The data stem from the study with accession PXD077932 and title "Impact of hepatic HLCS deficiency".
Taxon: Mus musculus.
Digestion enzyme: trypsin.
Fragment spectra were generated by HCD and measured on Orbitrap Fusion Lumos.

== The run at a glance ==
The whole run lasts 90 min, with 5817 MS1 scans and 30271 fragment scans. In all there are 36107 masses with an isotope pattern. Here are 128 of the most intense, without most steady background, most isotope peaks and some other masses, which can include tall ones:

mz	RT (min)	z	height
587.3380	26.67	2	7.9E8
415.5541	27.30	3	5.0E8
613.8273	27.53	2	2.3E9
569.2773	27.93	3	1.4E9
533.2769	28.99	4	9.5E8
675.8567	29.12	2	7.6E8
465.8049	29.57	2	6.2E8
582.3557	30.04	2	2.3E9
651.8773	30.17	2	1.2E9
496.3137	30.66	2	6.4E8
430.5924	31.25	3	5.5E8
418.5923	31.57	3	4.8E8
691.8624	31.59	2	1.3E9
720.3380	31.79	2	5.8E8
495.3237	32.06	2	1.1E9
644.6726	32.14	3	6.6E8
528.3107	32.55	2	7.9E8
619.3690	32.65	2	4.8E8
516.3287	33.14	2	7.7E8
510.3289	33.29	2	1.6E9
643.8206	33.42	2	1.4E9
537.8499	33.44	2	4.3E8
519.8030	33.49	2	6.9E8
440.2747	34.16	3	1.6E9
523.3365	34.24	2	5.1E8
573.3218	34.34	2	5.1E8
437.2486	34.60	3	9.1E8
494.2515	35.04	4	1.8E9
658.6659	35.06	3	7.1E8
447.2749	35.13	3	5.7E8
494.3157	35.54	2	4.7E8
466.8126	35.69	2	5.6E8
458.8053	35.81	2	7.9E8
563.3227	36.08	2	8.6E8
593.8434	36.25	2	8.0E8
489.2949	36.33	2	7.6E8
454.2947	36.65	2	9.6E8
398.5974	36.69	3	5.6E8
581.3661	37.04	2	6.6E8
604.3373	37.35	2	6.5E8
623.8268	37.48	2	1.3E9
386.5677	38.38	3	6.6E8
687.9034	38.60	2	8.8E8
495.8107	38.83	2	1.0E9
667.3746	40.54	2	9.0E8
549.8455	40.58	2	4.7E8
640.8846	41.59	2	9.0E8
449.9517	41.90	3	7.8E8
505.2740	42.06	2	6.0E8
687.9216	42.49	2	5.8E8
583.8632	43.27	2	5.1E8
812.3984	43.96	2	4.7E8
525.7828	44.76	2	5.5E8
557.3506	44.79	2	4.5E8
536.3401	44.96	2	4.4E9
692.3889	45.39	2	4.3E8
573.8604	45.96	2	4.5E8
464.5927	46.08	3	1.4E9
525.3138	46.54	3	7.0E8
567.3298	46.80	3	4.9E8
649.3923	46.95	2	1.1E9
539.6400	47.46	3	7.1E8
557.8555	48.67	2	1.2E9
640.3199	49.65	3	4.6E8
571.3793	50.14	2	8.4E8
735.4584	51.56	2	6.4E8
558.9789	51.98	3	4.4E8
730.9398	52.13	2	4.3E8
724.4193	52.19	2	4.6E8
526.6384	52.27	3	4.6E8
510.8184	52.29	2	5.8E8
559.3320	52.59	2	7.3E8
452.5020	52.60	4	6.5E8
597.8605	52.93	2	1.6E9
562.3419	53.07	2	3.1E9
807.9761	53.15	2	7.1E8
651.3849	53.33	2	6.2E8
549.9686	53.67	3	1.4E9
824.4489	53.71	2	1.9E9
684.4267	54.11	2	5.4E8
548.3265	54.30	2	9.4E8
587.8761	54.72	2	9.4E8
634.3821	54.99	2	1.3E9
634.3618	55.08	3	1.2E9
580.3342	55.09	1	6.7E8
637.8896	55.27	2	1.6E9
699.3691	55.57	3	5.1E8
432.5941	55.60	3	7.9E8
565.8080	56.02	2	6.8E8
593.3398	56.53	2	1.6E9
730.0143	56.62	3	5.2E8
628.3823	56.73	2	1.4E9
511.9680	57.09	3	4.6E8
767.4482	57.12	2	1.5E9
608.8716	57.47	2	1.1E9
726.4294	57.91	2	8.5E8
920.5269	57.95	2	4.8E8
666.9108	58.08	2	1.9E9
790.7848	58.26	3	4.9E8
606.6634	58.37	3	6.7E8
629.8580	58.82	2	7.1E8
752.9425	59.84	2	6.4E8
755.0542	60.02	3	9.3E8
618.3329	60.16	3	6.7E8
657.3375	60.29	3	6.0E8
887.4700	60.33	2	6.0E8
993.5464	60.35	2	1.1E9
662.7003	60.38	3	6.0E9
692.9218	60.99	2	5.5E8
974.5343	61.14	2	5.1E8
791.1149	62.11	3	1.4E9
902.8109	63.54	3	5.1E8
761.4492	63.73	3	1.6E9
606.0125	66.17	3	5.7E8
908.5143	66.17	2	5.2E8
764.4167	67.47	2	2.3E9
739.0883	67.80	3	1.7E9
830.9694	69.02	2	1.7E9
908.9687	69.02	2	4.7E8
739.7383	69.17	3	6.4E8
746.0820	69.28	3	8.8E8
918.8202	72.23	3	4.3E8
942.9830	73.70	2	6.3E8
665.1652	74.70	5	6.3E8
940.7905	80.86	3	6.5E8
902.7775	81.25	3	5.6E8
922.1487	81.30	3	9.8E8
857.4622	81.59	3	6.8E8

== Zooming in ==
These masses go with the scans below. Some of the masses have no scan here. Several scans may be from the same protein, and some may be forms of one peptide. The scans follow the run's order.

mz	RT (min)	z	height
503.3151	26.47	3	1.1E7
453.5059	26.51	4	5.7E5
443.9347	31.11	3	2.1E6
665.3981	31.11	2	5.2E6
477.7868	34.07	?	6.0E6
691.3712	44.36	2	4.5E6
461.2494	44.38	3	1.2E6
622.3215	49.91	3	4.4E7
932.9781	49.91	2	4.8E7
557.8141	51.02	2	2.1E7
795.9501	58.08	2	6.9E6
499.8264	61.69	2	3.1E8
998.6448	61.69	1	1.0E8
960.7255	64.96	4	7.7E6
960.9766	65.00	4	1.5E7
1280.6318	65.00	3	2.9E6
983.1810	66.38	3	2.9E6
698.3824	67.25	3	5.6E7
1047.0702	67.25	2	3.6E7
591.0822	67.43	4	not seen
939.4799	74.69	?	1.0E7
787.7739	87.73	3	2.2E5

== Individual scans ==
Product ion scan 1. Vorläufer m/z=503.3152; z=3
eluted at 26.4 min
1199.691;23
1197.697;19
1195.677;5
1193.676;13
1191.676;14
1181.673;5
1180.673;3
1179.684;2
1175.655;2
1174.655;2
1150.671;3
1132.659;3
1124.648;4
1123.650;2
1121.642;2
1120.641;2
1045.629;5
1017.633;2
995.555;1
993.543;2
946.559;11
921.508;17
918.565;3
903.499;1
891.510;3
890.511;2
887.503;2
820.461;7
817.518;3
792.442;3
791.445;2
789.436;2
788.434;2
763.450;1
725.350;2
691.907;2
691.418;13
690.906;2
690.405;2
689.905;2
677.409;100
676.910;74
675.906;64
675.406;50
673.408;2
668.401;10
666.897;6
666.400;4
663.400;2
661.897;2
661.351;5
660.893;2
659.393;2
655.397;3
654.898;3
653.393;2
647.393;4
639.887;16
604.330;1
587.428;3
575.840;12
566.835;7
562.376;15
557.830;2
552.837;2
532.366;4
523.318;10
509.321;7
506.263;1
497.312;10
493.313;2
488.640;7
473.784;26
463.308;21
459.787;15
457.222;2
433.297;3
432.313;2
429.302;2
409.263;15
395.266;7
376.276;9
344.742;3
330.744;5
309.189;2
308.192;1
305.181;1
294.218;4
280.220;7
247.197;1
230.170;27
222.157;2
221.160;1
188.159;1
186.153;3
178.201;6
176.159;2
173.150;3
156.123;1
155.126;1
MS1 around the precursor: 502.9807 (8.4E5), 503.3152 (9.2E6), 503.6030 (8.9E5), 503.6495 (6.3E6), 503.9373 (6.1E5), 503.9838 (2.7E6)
Ions assigned:
376.28 y1 +K[TMT6plex]
463.31 y2 +S
562.38 y3 +V
691.42 y4 +E
820.46 y5 +E
921.51 y6 +T
587.43 b1 +[TMT6plex]-K[TMT6plex]
294.22 b1^2+
344.74 b2^2+ +T
817.52 b3 +E
409.26 b3^2+
946.56 b4 +E
473.78 b4^2+
1045.63 b5 +V
523.32 b5^2+
1132.66 b6 +S
566.84 b6^2+
673.41 y4-18
903.50 y6-18
557.83 b6-18^2+
918.57 a4
1017.63 a5
497.31 parent-18^3+
230.17 whole tag
Sequences that fit:
1) [TMT6plex]-K[TMT6plex]TEEVSK[TMT6plex], 85%
2) none of these, 15%

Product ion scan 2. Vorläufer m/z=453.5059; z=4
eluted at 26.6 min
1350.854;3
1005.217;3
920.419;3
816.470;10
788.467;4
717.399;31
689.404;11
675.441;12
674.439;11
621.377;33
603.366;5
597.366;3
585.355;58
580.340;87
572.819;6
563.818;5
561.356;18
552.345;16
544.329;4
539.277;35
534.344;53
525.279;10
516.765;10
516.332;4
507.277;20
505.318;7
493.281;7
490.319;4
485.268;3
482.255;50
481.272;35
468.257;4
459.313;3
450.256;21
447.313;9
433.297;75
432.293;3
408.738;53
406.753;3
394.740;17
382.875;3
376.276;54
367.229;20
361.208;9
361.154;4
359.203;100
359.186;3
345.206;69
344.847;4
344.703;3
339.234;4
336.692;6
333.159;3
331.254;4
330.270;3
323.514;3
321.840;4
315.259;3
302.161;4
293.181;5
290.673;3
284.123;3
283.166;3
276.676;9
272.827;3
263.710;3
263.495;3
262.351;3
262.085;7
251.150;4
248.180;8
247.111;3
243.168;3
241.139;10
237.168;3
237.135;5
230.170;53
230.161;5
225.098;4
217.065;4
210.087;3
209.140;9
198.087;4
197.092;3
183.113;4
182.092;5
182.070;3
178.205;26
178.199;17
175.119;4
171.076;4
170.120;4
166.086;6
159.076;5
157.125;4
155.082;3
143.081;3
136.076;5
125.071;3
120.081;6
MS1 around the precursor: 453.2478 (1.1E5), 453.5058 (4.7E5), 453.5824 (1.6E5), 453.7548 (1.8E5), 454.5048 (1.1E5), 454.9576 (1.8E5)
Ions assigned:
376.28 y1 +K[TMT6plex]
433.30 y2 +G
534.34 y3 +T
621.38 y4 +S
367.23 b1 +[TMT6plex]-H
481.27 b2 +N
241.14 b2^2+
580.34 b3 +V
290.67 b3^2+
717.40 b4 +H
359.20 b4^2+
816.47 b5 +V
408.74 b5^2+
272.83 b5^3+
482.26 b6^2+ +M[Oxidation]
321.84 b6^3+
539.28 b7^2+ +N
516.33 y3-18
603.37 y4-18
339.23 a1
552.35 a3
689.40 a4
788.47 a5
159.08 int(TG)
209.14 int(VH-28)
237.14 int(VH)
247.11 int(VM[Oxidation])
262.09 int(M[Oxidation]N)
361.15 int(VM[Oxidation]N)
230.17 whole tag
Sequences that fit:
1) [TMT6plex]-HNVHVM[Oxidation]NISTGK[TMT6plex], 99%
Protein: WD repeat-containing protein 13 (Wdr13, Q91V09)

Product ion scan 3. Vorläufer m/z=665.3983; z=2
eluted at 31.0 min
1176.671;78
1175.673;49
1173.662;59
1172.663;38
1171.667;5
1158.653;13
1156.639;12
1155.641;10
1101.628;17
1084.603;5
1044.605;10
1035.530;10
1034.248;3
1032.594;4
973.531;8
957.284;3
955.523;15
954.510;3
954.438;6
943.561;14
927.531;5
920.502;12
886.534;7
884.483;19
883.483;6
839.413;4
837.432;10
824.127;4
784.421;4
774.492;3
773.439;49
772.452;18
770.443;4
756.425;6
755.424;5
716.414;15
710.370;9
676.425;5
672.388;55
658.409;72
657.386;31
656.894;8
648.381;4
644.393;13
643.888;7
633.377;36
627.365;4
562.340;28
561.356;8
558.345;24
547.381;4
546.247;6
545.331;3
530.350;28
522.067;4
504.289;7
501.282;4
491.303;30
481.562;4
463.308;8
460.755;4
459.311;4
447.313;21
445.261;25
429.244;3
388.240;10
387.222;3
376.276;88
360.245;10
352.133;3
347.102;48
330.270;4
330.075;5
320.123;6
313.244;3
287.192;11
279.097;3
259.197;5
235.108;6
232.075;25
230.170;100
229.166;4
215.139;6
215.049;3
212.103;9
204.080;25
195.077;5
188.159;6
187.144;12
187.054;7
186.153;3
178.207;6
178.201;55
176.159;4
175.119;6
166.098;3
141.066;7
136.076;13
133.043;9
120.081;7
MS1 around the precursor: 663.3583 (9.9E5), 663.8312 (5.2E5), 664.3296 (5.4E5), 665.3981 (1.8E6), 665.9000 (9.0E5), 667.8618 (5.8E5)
Ions assigned:
376.28 y1 +K[TMT6plex]
447.31 y2 +A
561.36 y3 +N
658.41 y4 +P
772.45 y5 +N
287.19 b1 +[TMT6plex]-G
388.24 b2 +T
445.26 b3 +G
558.35 b4 +L
672.39 b5 +N
883.48 b7 +PN
755.42 y5-17
259.20 a1
360.25 a2
530.35 a4
644.39 a5
230.17 whole tag
Sequences that fit:
1) [TMT6plex]-GTGLNPNAK[TMT6plex], 99%
Protein: La ribonucleoprotein 4 (Larp4, E9Q066)

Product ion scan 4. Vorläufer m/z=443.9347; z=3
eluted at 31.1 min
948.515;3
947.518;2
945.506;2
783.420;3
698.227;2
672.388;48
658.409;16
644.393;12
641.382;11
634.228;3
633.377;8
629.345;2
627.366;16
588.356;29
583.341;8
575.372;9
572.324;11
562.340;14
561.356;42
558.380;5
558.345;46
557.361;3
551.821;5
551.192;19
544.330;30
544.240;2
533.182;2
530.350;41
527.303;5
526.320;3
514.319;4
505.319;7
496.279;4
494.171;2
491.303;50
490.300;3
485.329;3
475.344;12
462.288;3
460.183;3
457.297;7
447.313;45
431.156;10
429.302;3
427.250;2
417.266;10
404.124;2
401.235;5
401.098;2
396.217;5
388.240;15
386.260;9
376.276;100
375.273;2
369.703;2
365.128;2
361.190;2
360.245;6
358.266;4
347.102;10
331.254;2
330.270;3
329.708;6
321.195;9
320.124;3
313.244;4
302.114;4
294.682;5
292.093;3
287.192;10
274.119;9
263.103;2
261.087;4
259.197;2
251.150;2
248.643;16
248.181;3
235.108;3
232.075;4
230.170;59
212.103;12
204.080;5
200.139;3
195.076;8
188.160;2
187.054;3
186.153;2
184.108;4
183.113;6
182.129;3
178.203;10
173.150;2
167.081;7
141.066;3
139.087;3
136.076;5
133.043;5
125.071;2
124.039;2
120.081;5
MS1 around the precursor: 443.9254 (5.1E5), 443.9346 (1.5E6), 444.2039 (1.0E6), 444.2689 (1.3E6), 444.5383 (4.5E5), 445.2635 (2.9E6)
Same neutral mass as scan 3, in a different charge state and at about the same time. Recurring here: scan 3's b1, b2, b4, b5, y1, y2, y3 and y4.
Ions assigned:
376.28 y1 +K[TMT6plex]
447.31 y2 +A
561.36 y3 +N
658.41 y4 +P
329.71 y4^2+
287.19 b1 +[TMT6plex]-G
388.24 b2 +T
558.35 b4 +GL
672.39 b5 +N
358.27 y1-18
429.30 y2-18
544.33 y3-17
641.38 y4-17
321.20 y4-17^2+
427.25 b3-18
259.20 a1
360.25 a2
417.27 a3
530.35 a4
644.39 a5
184.11 int(NP-28)
212.10 int(NP)
230.17 whole tag
Sequences that fit:
1) [TMT6plex]-GTGLNPNAK[TMT6plex], 99%
Protein: La ribonucleoprotein 4 (Larp4, E9Q066)

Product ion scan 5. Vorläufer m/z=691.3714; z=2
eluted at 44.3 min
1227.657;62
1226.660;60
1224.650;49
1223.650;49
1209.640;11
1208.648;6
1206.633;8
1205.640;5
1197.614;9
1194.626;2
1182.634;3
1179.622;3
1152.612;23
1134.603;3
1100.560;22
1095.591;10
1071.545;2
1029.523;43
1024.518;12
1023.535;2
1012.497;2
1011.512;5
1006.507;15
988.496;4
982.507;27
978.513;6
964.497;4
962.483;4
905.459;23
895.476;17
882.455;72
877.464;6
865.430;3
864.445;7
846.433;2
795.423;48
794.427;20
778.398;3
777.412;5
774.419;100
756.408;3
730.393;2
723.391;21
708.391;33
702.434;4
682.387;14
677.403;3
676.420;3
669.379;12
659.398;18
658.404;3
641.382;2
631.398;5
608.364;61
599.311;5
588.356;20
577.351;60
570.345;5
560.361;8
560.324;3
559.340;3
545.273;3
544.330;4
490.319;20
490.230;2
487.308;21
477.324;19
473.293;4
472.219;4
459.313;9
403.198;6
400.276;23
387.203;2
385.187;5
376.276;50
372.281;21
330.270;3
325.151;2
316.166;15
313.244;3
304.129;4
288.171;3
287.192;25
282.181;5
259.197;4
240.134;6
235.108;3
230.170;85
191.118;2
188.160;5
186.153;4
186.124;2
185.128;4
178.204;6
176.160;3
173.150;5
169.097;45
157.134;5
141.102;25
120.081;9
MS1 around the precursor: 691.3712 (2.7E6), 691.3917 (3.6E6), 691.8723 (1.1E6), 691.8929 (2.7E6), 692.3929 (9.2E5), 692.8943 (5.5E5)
Ions assigned:
376.28 y1 +K[TMT6plex]
490.32 y2 +N
577.35 y3 +S
708.39 y4 +M
795.42 y5 +S
882.46 y6 +S
1029.52 y7 +F
1100.56 y8 +A
1197.61 y9 +P
599.31 y9^2+
185.13 b2 +IA
282.18 b3 +P
473.29 y2-17
559.34 y3-18
560.32 y3-17
777.41 y5-18
778.40 y5-17
864.45 y6-18
865.43 y6-17
1011.51 y7-18
1012.50 y7-17
157.13 a2
240.13 int(APA)
316.17 int(PAF)
387.20 int(APAF)
403.20 int(PAFS)
490.23 int(PAFSS)
120.08 immonium F
230.17 whole tag
Sequences that fit:
1) IAPAFSSMSNK[TMT6plex], 99%
Protein: Thioredoxin-like protein 1 (Txnl1, Q8CDN6)

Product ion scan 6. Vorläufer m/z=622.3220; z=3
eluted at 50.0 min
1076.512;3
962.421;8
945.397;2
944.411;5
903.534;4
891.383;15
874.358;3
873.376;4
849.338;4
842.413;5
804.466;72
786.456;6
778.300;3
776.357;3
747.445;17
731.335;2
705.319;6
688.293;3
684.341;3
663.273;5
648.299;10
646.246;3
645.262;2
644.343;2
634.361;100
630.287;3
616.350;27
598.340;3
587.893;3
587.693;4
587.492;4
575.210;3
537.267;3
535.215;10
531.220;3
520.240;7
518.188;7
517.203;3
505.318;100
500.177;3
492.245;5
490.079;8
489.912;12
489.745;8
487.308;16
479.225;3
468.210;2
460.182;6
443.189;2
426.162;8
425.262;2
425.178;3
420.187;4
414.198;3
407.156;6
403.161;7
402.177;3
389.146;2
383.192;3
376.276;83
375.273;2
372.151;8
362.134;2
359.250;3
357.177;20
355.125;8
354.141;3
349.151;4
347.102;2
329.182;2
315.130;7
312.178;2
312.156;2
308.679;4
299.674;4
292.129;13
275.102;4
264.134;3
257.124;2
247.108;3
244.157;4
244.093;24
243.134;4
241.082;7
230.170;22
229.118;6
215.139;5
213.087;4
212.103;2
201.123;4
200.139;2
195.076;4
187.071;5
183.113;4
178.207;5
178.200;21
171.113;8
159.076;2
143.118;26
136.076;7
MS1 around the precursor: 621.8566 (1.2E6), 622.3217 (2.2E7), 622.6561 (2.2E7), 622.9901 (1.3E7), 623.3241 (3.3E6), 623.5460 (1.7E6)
Ions assigned:
376.28 y1 +K[TMT6plex]
505.32 y2 +E
634.36 y3 +E
747.45 y4 +L
804.47 y5 +G
903.53 y6 +V
229.12 b2 +ID
357.18 b3 +Q
520.24 b4 +Y
648.30 b5 +Q
705.32 b6 +G
776.36 b7 +A
891.38 b8 +D
962.42 b9 +A
359.25 y1-17
487.31 y2-18
244.16 y2-18^2+
616.35 y3-18
308.68 y3-18^2+
786.46 y5-18
630.29 b5-18
688.29 b6-17
873.38 b8-18
874.36 b8-17
944.41 b9-18
945.40 b9-17
201.12 a2
329.18 a3
492.25 a4
143.12 int(AV-28)
159.08 int(AD-28)
171.11 int(AV)
187.07 int(AD)
215.14 int(LE-28)
243.13 int(LE)
244.09 int(DQ)
257.12 int(QGA)
264.13 int(QY-28)
292.13 int(QY)
315.13 int(GADA)
349.15 int(YQG)
372.15 int(QGAD)
407.16 int(DQY)
420.19 int(QYQ)
535.22 int(DQYQ)
136.08 immonium Y
230.17 whole tag
Sequences that fit:
1) IDQYQGADAVGLEEK[TMT6plex], 99%
Protein: Thioredoxin-like protein 1 (Txnl1, Q8CDN6)

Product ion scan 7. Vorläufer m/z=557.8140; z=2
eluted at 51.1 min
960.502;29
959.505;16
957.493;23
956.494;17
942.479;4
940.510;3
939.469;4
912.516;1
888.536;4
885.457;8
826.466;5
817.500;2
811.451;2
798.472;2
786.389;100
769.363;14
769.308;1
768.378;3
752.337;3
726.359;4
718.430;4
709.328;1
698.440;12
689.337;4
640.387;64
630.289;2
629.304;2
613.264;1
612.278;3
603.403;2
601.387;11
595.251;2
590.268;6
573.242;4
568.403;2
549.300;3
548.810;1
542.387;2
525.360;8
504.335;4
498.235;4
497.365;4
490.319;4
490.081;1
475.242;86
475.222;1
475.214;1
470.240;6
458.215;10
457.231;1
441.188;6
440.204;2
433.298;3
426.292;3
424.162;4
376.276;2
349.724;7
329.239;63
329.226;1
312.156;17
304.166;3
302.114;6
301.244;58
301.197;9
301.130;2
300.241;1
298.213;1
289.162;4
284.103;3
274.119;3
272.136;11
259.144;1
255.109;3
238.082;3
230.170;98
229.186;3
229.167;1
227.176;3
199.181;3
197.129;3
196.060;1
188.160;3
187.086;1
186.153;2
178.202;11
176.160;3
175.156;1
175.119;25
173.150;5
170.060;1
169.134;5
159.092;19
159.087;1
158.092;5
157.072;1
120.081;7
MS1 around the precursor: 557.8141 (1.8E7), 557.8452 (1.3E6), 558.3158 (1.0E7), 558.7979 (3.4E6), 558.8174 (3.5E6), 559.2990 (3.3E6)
Ions assigned:
175.12 y1 +R
289.16 y2 +N
475.24 y3 +W
590.27 y4 +D
689.34 y5 +V
786.39 y6 +P
329.24 b1 +[TMT6plex]-V
426.29 b2 +P
525.36 b3 +V
640.39 b4 +D
826.47 b5 +W
940.51 b6 +N
158.09 y1-17
272.14 y2-17
457.23 y3-18
458.22 y3-17
573.24 y4-17
768.38 y6-18
769.36 y6-17
301.24 a1
497.37 a3
798.47 a5
912.52 a6
548.81 parent-18^2+
549.30 parent-17^2+
169.13 int(PV-28)
197.13 int(PV)
274.12 int(DW-28)
301.13 int(WN)
302.11 int(DW)
312.16 int(PVD)
498.24 int(PVDW)
612.28 int(PVDWN)
159.09 immonium W
230.17 whole tag
Sequences that fit:
1) [TMT6plex]-VPVDWNR, 99%
Protein: Plastin-2 (Lcp1, Q61233)

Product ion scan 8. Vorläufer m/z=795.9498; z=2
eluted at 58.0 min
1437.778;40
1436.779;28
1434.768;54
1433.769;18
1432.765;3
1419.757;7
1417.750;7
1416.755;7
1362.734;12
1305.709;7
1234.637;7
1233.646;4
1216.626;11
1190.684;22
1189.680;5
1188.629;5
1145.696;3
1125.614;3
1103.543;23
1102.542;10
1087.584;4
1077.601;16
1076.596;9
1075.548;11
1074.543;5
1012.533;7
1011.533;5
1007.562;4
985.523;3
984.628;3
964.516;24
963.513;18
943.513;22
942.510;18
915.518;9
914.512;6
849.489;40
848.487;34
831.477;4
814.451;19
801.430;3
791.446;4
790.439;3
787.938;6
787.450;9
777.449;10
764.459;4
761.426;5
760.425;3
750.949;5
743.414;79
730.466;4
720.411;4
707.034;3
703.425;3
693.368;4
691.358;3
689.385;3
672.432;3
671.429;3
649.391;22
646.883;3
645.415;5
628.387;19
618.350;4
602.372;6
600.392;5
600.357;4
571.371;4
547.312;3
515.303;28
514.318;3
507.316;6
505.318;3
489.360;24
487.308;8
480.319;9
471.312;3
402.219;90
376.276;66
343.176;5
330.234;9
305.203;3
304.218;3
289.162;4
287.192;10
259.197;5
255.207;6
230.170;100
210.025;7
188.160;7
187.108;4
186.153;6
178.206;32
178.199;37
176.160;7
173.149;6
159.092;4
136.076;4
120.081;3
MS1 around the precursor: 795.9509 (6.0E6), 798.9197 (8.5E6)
Ions assigned:
376.28 y1 +K[TMT6plex]
489.36 y2 +L
649.39 y3 +C[Carbamidomethyl]
777.45 y4 +Q
848.49 y5 +A
963.51 y6 +D
1076.60 y7 +L
1189.68 y8 +I
287.19 b1 +[TMT6plex]-G
402.22 b2 +D
515.30 b3 +I
628.39 b4 +L
743.41 b5 +D
814.45 b6 +A
942.51 b7 +Q
1102.54 b8 +C[Carbamidomethyl]
760.43 y4-17
259.20 a1
487.31 a3
600.39 a4
914.51 a7
1074.54 a8
230.17 whole tag
Sequences that fit:
1) [TMT6plex]-GDILDAQC[Carbamidomethyl]LK[TMT6plex], 99%
Protein: NADPH-dependent 3-keto-steroid reductase Hsd3b5 (Hsd3b5, Q61694) (or a close relative)

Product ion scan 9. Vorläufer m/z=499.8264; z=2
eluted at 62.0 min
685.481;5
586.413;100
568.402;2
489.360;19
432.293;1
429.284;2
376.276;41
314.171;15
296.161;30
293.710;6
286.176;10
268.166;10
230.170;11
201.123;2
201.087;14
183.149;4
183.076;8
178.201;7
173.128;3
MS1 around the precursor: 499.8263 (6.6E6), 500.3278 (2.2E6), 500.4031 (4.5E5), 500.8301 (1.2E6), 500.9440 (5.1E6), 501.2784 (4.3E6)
Ions assigned:
376.28 y1 +K[TMT6plex]
489.36 y2 +L
586.41 y3 +P
685.48 y4 +V
201.09 b2 +[Acetyl]-AS
314.17 b3 +L
568.40 y3-18
183.08 b2-18
296.16 b3-18
286.18 a3
173.13 int(SL-28)
201.12 int(SL)
230.17 whole tag
Sequences that fit:
1) [Acetyl]-ASLVPLK[TMT6plex], 99%
Protein: ATP synthase F(0) complex subunit f, mitochondrial (Atp5mf, P56135)

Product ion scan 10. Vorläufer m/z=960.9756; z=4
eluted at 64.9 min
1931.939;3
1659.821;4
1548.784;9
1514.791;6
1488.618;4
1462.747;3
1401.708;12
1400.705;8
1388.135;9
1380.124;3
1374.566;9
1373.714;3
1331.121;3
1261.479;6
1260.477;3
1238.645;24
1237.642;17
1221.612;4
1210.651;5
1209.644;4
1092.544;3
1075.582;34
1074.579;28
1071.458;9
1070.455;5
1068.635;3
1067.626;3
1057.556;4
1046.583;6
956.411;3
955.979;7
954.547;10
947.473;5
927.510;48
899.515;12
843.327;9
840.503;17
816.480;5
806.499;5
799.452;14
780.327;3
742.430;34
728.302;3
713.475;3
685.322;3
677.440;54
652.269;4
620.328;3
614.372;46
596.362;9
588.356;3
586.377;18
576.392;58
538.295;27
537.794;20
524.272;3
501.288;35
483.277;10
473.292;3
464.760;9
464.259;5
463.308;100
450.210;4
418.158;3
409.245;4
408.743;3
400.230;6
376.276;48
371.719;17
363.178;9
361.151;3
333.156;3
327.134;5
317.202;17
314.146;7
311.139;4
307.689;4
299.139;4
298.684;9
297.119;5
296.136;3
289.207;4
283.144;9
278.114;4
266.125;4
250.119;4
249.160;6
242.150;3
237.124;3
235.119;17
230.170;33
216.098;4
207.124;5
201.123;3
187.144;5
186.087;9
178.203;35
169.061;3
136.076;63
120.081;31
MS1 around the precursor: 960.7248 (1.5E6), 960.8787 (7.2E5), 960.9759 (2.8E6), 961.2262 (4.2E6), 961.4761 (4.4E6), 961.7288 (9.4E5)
Ions assigned:
376.28 y1 +K[TMT6plex]
463.31 y2 +S
576.39 y3 +L
677.44 y4 +T
840.50 y5 +Y
954.55 y6 +N
1067.63 y7 +L
317.20 b1 +[TMT6plex]-S
501.29 b3 +PS
614.37 b4 +I
742.43 b5 +Q
799.45 b6 +G
927.51 b7 +Q
1074.58 b8 +F
1237.64 b9 +Y
1400.71 b10 +Y
483.28 b3-18
596.36 b4-18
1057.56 b8-17
289.21 a1
473.29 a3
586.38 a4
899.52 a7
1046.58 a8
1209.64 a9
186.09 int(QG)
201.12 int(SI)
207.12 int(PH-28)
216.10 int(NT)
235.12 int(PH)
242.15 int(IQ)
250.12 int(NY-28)
266.13 int(HQ)
278.11 int(NY)
283.14 int(FY-28)
299.14 int(YY-28)
311.14 int(FY)
314.15 int(QGQ)
327.13 int(YY)
333.16 int(GQF)
363.18 int(PHQ)
418.16 int(SDNT)
450.21 int(NTPH)
728.30 int(PHQSYD)
120.08 immonium F
136.08 immonium Y
230.17 whole tag
1068.64 y7 M+1
1075.58 b8 M+1
1210.65 a9 M+1
1238.65 b9 M+1
1401.71 b10 M+1
Sequences that fit:
1) [TMT6plex]-SPSIQGQFYYISDNTPHQSYDDLNYTLSK[TMT6plex] as its M+1 isotope, 80%
2) none of these, 20%
Protein: NADPH-dependent 3-keto-steroid reductase Hsd3b5 (Hsd3b5, Q61694), if the peptide is right

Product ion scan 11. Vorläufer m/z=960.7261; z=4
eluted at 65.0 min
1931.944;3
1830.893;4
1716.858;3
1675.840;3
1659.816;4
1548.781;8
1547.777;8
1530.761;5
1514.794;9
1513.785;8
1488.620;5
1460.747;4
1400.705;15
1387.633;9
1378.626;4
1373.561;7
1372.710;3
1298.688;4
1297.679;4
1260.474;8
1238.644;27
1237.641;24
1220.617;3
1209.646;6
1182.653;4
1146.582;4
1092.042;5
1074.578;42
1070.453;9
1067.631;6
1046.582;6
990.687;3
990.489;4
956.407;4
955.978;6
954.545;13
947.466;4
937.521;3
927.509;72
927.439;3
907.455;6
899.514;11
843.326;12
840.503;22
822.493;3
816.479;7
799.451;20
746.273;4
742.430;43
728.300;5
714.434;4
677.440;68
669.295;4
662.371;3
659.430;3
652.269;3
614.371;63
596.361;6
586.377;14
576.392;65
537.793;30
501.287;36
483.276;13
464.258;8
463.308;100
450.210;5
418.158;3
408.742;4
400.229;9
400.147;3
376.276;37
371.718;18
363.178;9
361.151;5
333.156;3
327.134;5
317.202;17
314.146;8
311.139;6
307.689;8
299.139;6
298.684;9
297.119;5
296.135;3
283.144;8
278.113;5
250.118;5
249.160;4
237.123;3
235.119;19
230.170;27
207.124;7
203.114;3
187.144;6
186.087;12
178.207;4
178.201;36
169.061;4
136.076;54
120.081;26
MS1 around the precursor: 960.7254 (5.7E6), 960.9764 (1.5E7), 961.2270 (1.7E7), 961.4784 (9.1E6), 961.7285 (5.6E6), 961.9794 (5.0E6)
Ions assigned:
376.28 y1 +K[TMT6plex]
463.31 y2 +S
576.39 y3 +L
677.44 y4 +T
840.50 y5 +Y
954.55 y6 +N
1067.63 y7 +L
1182.65 y8 +D
1297.68 y9 +D
1460.75 y10 +Y
1547.78 y11 +S
1675.84 y12 +Q
317.20 b1 +[TMT6plex]-S
501.29 b3 +PS
614.37 b4 +I
742.43 b5 +Q
799.45 b6 +G
927.51 b7 +Q
1074.58 b8 +F
1237.64 b9 +Y
1400.71 b10 +Y
1513.79 b11 +I
659.43 y4-18
822.49 y5-18
937.52 y6-17
1530.76 y11-17
483.28 b3-18
596.36 b4-18
1378.63 b22-17^2+
586.38 a4
714.43 a5
899.51 a7
1046.58 a8
1209.65 a9
1372.71 a10
186.09 int(QG)
207.12 int(PH-28)
235.12 int(PH)
250.12 int(NY-28)
278.11 int(NY)
283.14 int(FY-28)
299.14 int(YY-28)
311.14 int(FY)
314.15 int(QGQ)
327.13 int(YY)
333.16 int(GQF)
363.18 int(PHQ)
418.16 int(SDNT)
450.21 int(NTPH)
728.30 int(PHQSYD)
120.08 immonium F
136.08 immonium Y
230.17 whole tag
1238.64 b9 M+1
1298.69 y9 M+1
1514.79 b11 M+1
1548.78 y11 M+1
Sequences that fit:
1) [TMT6plex]-SPSIQGQFYYISDNTPHQSYDDLNYTLSK[TMT6plex], 99%
Protein: NADPH-dependent 3-keto-steroid reductase Hsd3b5 (Hsd3b5, Q61694)

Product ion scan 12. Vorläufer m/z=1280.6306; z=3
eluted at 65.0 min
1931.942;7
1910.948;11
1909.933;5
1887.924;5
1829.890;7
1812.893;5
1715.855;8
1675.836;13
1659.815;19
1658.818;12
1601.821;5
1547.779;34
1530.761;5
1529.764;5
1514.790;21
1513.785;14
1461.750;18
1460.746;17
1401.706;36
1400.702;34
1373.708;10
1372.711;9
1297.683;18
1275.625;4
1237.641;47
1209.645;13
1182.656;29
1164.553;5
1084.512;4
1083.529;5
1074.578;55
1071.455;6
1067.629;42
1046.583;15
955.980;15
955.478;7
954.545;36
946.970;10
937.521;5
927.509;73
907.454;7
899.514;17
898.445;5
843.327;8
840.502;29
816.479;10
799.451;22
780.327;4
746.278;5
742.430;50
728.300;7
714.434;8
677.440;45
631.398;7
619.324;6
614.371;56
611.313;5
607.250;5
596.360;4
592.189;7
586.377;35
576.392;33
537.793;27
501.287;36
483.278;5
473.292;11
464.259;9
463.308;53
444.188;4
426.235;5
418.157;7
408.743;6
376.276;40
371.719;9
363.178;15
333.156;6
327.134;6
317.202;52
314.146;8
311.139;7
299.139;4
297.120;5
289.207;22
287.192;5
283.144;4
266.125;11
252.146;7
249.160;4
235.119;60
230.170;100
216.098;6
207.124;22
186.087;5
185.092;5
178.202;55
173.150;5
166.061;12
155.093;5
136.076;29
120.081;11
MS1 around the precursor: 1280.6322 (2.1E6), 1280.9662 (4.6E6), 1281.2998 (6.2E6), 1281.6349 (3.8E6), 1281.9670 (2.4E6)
Same neutral mass as scan 11, at another charge and at about the same time. Recurring here: that scan's y5, y6, y7, y8, y9, y10, y11 and y12.
Ions assigned:
376.28 y1 +K[TMT6plex]
463.31 y2 +S
576.39 y3 +L
677.44 y4 +T
840.50 y5 +Y
954.55 y6 +N
1067.63 y7 +L
1182.66 y8 +D
1297.68 y9 +D
1460.75 y10 +Y
1547.78 y11 +S
1675.84 y12 +Q
1812.89 y13 +H
1909.93 y14 +P
955.48 y14^2+
317.20 b1 +[TMT6plex]-S
501.29 b3 +PS
614.37 b4 +I
742.43 b5 +Q
799.45 b6 +G
927.51 b7 +Q
1074.58 b8 +F
1237.64 b9 +Y
1400.70 b10 +Y
1513.79 b11 +I
1715.86 b13 +SD
1829.89 b14 +N
937.52 y6-17
1529.76 y11-18
1530.76 y11-17
1658.82 y12-17
898.45 y13-17^2+
946.97 y14-17^2+
483.28 b3-18
596.36 b4-18
289.21 a1
473.29 a3
586.38 a4
714.43 a5
899.51 a7
1046.58 a8
1209.65 a9
1372.71 a10
185.09 int(PS)
186.09 int(QG)
207.12 int(PH-28)
216.10 int(NT)
235.12 int(PH)
266.13 int(HQ)
283.14 int(FY-28)
299.14 int(YY-28)
311.14 int(FY)
314.15 int(QGQ)
327.13 int(YY)
333.16 int(GQF)
363.18 int(PHQ)
418.16 int(SDNT)
426.24 int(PSIQ)
611.31 int(PSIQGQ)
728.30 int(PHQSYD)
120.08 immonium F
136.08 immonium Y
230.17 whole tag
955.98 y14^2+ M+1
1373.71 a10 M+1
1401.71 b10 M+1
1461.75 y10 M+1
1514.79 b11 M+1
1659.82 y12-17 M+1
1910.95 y14 M+1
Sequences that fit:
1) [TMT6plex]-SPSIQGQFYYISDNTPHQSYDDLNYTLSK[TMT6plex], 99%
Protein: NADPH-dependent 3-keto-steroid reductase Hsd3b5 (Hsd3b5, Q61694)

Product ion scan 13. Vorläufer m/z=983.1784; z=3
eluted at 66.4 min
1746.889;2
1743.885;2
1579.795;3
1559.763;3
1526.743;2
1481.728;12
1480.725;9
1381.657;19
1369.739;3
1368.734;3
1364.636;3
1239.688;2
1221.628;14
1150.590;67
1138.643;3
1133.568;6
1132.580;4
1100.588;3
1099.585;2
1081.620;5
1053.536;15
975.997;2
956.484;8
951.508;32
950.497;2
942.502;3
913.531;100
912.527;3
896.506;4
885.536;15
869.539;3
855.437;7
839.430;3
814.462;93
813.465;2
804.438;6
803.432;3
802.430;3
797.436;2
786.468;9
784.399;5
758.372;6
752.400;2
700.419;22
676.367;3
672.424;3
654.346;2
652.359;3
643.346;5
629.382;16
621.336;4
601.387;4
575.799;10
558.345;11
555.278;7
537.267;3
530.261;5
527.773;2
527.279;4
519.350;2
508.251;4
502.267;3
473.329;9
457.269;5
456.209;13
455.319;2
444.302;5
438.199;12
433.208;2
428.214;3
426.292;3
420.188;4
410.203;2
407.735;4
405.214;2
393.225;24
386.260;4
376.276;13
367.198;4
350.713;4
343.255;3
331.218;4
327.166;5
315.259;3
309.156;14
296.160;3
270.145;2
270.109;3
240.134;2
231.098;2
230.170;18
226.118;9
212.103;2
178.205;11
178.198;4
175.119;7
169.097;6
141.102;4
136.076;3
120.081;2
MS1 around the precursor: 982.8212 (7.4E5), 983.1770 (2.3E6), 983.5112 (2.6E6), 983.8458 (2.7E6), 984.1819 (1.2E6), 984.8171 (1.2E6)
Ions assigned:
175.12 y1 +R
393.23 y3 +FA
508.25 y4 +D
621.34 y5 +I
784.40 y6 +Y
855.44 y7 +A
956.48 y8 +T
1053.54 y9 +P
1150.59 y10 +P
575.80 y10^2+
1221.63 y11 +A
1381.66 y12 +C[Carbamidomethyl]
1480.73 y13 +V
1579.80 y14 +V
331.22 b1 +[TMT6plex]-T
444.30 b2 +L
558.35 b3 +N
629.38 b4 +A
700.42 b5 +A
814.46 b6 +N
913.53 b7 +V
1081.62 b9 +PA
1138.64 b10 +G
1239.69 b11 +T
1368.73 b12 +E
1132.58 y10-18
1133.57 y10-17
1364.64 y12-17
426.29 b2-18
797.44 b6-17
896.51 b7-17
601.39 a4
672.42 a5
786.47 a6
885.54 a7
141.10 int(PA-28)
169.10 int(PA)
226.12 int(PAG)
231.10 int(TE)
270.15 int(PTA)
296.16 int(PPT)
327.17 int(PAGT)
367.20 int(APPT)
433.21 int(PTAY)
456.21 int(PAGTE)
530.26 int(PPTAY)
555.28 int(PAGTEV)
643.35 int(PPTAYI)
120.08 immonium F
136.08 immonium Y
230.17 whole tag
1369.74 b12 M+1
1481.73 y13 M+1
Sequences that fit:
1) [TMT6plex]-TLNAANVPAGTEVVC[Carbamidomethyl]APPTAYIDFAR, 99%
Protein: Triosephosphate isomerase (Tpi1, P17751)

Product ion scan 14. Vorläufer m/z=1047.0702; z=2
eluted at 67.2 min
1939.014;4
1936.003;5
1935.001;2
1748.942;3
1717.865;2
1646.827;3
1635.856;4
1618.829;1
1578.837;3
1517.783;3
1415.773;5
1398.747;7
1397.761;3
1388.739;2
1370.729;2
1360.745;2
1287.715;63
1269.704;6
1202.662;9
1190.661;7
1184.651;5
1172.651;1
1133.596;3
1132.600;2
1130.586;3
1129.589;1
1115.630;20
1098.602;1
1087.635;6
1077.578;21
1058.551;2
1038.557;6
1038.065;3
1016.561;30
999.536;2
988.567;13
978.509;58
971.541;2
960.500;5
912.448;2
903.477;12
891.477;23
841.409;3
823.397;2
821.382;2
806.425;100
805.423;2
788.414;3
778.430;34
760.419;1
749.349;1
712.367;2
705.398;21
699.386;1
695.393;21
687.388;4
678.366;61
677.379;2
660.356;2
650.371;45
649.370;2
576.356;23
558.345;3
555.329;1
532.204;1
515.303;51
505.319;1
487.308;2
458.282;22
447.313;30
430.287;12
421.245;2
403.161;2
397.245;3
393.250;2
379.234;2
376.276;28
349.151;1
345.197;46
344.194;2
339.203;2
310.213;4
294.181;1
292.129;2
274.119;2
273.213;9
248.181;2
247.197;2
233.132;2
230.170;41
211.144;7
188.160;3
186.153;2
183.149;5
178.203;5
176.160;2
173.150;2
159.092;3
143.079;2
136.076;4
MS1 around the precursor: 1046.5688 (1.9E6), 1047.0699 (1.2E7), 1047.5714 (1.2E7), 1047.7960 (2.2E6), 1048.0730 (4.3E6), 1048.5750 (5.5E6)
Ions assigned:
376.28 y1 +K[TMT6plex]
447.31 y2 +A
576.36 y3 +E
705.40 y4 +E
891.48 y5 +W
978.51 y6 +S
1077.58 y7 +V
1190.66 y8 +L
1287.72 y9 +P
1415.77 y10 +Q
1578.84 y11 +Y
1635.86 y12 +G
1748.94 y13 +L
345.20 b1 +[TMT6plex]-D
458.28 b2 +L
515.30 b3 +G
678.37 b4 +Y
806.43 b5 +Q
903.48 b6 +P
1016.56 b7 +L
1115.63 b8 +V
1202.66 b9 +S
1388.74 b10 +W
1517.78 b11 +E
1646.83 b12 +E
1717.87 b13 +A
558.35 y3-18
687.39 y4-18
960.50 y6-18
1172.65 y8-18
1269.70 y9-18
1397.76 y10-18
1398.75 y10-17
699.39 y10-18^2+
1618.83 y12-17
660.36 b4-18
788.41 b5-18
999.54 b7-17
1098.60 b8-17
1184.65 b9-18
1370.73 b10-18
430.29 a2
487.31 a3
650.37 a4
778.43 a5
988.57 a7
1087.64 a8
1360.75 a10
1038.07 parent-18^2+
1038.56 parent-17^2+
183.15 int(PL-28)
211.14 int(PL)
274.12 int(SW)
292.13 int(YQ)
310.21 int(PLV)
339.20 int(QPL)
349.15 int(GYQ)
397.25 int(PLVS)
403.16 int(SWE)
532.20 int(SWEE)
712.37 int(PLVSWE)
136.08 immonium Y
159.09 immonium W
230.17 whole tag
Sequences that fit:
1) [TMT6plex]-DLGYQPLVSWEEAK[TMT6plex], 99%
Protein: NADPH-dependent 3-keto-steroid reductase Hsd3b5 (Hsd3b5, Q61694)

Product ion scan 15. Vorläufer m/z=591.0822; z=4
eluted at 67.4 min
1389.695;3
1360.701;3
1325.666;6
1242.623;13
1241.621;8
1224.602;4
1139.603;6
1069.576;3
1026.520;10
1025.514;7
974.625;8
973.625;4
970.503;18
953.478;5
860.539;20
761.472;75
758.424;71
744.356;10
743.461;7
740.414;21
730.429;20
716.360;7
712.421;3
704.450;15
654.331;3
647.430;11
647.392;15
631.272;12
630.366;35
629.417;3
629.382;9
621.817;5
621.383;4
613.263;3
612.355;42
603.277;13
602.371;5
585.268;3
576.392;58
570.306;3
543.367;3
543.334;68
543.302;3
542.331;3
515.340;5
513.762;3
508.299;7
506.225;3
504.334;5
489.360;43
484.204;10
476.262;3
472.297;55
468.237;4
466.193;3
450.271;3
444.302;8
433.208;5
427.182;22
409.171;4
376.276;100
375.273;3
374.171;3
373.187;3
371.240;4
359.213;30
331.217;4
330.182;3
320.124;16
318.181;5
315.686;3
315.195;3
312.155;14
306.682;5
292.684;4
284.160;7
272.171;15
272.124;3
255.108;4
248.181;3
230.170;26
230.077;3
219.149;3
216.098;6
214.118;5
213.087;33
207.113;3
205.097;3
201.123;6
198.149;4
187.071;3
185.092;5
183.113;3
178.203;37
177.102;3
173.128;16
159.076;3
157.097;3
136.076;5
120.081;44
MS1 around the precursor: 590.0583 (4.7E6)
Ions assigned:
376.28 y1 +K[TMT6plex]
489.36 y2 +L
576.39 y3 +S
647.43 y4 +A
704.45 y5 +G
761.47 y6 +G
860.54 y7 +V
973.63 y8 +L
359.21 b1 +[TMT6plex]-E
472.30 b2 +L
543.33 b3 +A
630.37 b4 +S
758.42 b5 +Q
970.50 b7 +PD
1069.58 b8 +V
1241.62 b10 +DG
629.42 y4-18
743.46 y6-18
612.36 b4-18
740.41 b5-18
953.48 b7-17
1224.60 b10-17
331.22 a1
444.30 a2
515.34 a3
602.37 a4
730.43 a5
157.10 int(VG)
159.08 int(AS)
173.13 int(SL-28)
177.10 int(GF-28)
183.11 int(SL-18)
185.09 int(PD-28)
201.12 int(SL)
205.10 int(GF)
213.09 int(PD)
214.12 int(VGG)
216.10 int(SQ)
272.12 int(VDG)
312.16 int(PDV)
318.18 int(GFL)
320.12 int(DGF)
427.18 int(PDVD)
433.21 int(DGFL)
484.20 int(PDVDG)
631.27 int(PDVDGF)
120.08 immonium F
230.17 whole tag
1242.62 b10 M+1
Sequences that fit:
1) [TMT6plex]-ELASQPDVDGFLVGGASLK[TMT6plex], 99%
Protein: Triosephosphate isomerase (Tpi1, P17751)

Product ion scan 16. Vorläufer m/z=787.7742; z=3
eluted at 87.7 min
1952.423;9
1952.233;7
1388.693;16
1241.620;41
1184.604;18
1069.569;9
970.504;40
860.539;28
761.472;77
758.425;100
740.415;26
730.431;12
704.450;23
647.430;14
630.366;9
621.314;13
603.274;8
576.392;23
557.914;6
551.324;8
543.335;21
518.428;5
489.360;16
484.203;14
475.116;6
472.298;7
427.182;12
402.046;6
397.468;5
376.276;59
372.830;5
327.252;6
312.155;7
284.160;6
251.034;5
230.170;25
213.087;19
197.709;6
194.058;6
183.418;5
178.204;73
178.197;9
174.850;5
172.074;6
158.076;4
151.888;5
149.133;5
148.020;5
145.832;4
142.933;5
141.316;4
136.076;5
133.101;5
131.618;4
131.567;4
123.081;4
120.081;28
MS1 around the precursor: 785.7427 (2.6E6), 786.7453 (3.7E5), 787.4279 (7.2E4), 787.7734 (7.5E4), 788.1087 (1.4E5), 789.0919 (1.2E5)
The same neutral mass as scan 15, at another charge, but 20 min later. The peaks in common include that scan's b10, y1, y2, y3, y4, y5, y6 and y7.
Ions assigned:
376.28 y1 +K[TMT6plex]
489.36 y2 +L
576.39 y3 +S
647.43 y4 +A
704.45 y5 +G
761.47 y6 +G
860.54 y7 +V
472.30 b2 +[TMT6plex]-EL
543.34 b3 +A
630.37 b4 +S
758.43 b5 +Q
970.50 b7 +PD
1069.57 b8 +V
1184.60 b9 +D
1241.62 b10 +G
1388.69 b11 +F
740.42 b5-18
730.43 a5
213.09 int(PD)
312.16 int(PDV)
427.18 int(PDVD)
484.20 int(PDVDG)
120.08 immonium F
230.17 whole tag
Sequences that fit:
1) [TMT6plex]-ELASQPDVDGFLVGGASLK[TMT6plex], 99%
Protein: Triosephosphate isomerase (Tpi1, P17751)

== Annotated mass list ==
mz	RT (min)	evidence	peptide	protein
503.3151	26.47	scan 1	[TMT6plex]-K[TMT6plex]TEEVSK[TMT6plex]	-
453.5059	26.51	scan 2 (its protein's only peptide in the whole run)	[TMT6plex]-HNVHVM[Oxidation]NISTGK[TMT6plex]	Wdr13 (rests on one peptide)
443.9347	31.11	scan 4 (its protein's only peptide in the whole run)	[TMT6plex]-GTGLNPNAK[TMT6plex]	Larp4 (rests on one peptide)
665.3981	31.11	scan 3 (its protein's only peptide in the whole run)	[TMT6plex]-GTGLNPNAK[TMT6plex]	Larp4 (rests on one peptide)
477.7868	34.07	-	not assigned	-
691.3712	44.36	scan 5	IAPAFSSMSNK[TMT6plex]	Txnl1
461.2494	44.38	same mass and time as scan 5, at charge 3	IAPAFSSMSNK[TMT6plex]	Txnl1
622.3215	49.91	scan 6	IDQYQGADAVGLEEK[TMT6plex]	Txnl1
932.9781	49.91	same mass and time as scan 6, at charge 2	IDQYQGADAVGLEEK[TMT6plex]	Txnl1
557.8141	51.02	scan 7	[TMT6plex]-VPVDWNR	Lcp1
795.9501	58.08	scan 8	[TMT6plex]-GDILDAQC[Carbamidomethyl]LK[TMT6plex]	Hsd3b5 (or a close relative)
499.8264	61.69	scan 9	[Acetyl]-ASLVPLK[TMT6plex]	Atp5mf
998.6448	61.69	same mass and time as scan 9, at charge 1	[Acetyl]-ASLVPLK[TMT6plex]	Atp5mf
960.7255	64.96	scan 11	[TMT6plex]-SPSIQGQFYYISDNTPHQSYDDLNYTLSK[TMT6plex]	Hsd3b5
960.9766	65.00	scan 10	[TMT6plex]-SPSIQGQFYYISDNTPHQSYDDLNYTLSK[TMT6plex] as its M+1 isotope (uncertain)	Hsd3b5, if the peptide is right
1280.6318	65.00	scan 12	[TMT6plex]-SPSIQGQFYYISDNTPHQSYDDLNYTLSK[TMT6plex]	Hsd3b5
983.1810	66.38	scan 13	[TMT6plex]-TLNAANVPAGTEVVC[Carbamidomethyl]APPTAYIDFAR	Tpi1
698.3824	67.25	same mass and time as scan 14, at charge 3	[TMT6plex]-DLGYQPLVSWEEAK[TMT6plex]	Hsd3b5
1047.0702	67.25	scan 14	[TMT6plex]-DLGYQPLVSWEEAK[TMT6plex]	Hsd3b5
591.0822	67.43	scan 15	[TMT6plex]-ELASQPDVDGFLVGGASLK[TMT6plex]	Tpi1
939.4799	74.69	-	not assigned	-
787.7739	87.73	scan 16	[TMT6plex]-ELASQPDVDGFLVGGASLK[TMT6plex]	Tpi1

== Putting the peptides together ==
- Scans 5 and 6: 2 peptides of Thioredoxin-like protein 1 (Txnl1, Q8CDN6). These scans cover residues 40-50 and 88-102 of its 289 residues.
- Scans 8, 11, 12 and 14: 3 peptides of NADPH-dependent 3-keto-steroid reductase Hsd3b5 (Hsd3b5, Q61694). These scans cover residues 61-70, 246-274 and 337-350 of its 373 residues. 1 of the peptides could also come from a close relative. Scan 10 may belong here too.
- Scans 13, 15 and 16: 2 peptides of Triosephosphate isomerase (Tpi1, P17751). These scans cover residues 28-53 and 220-238 of its 249 residues.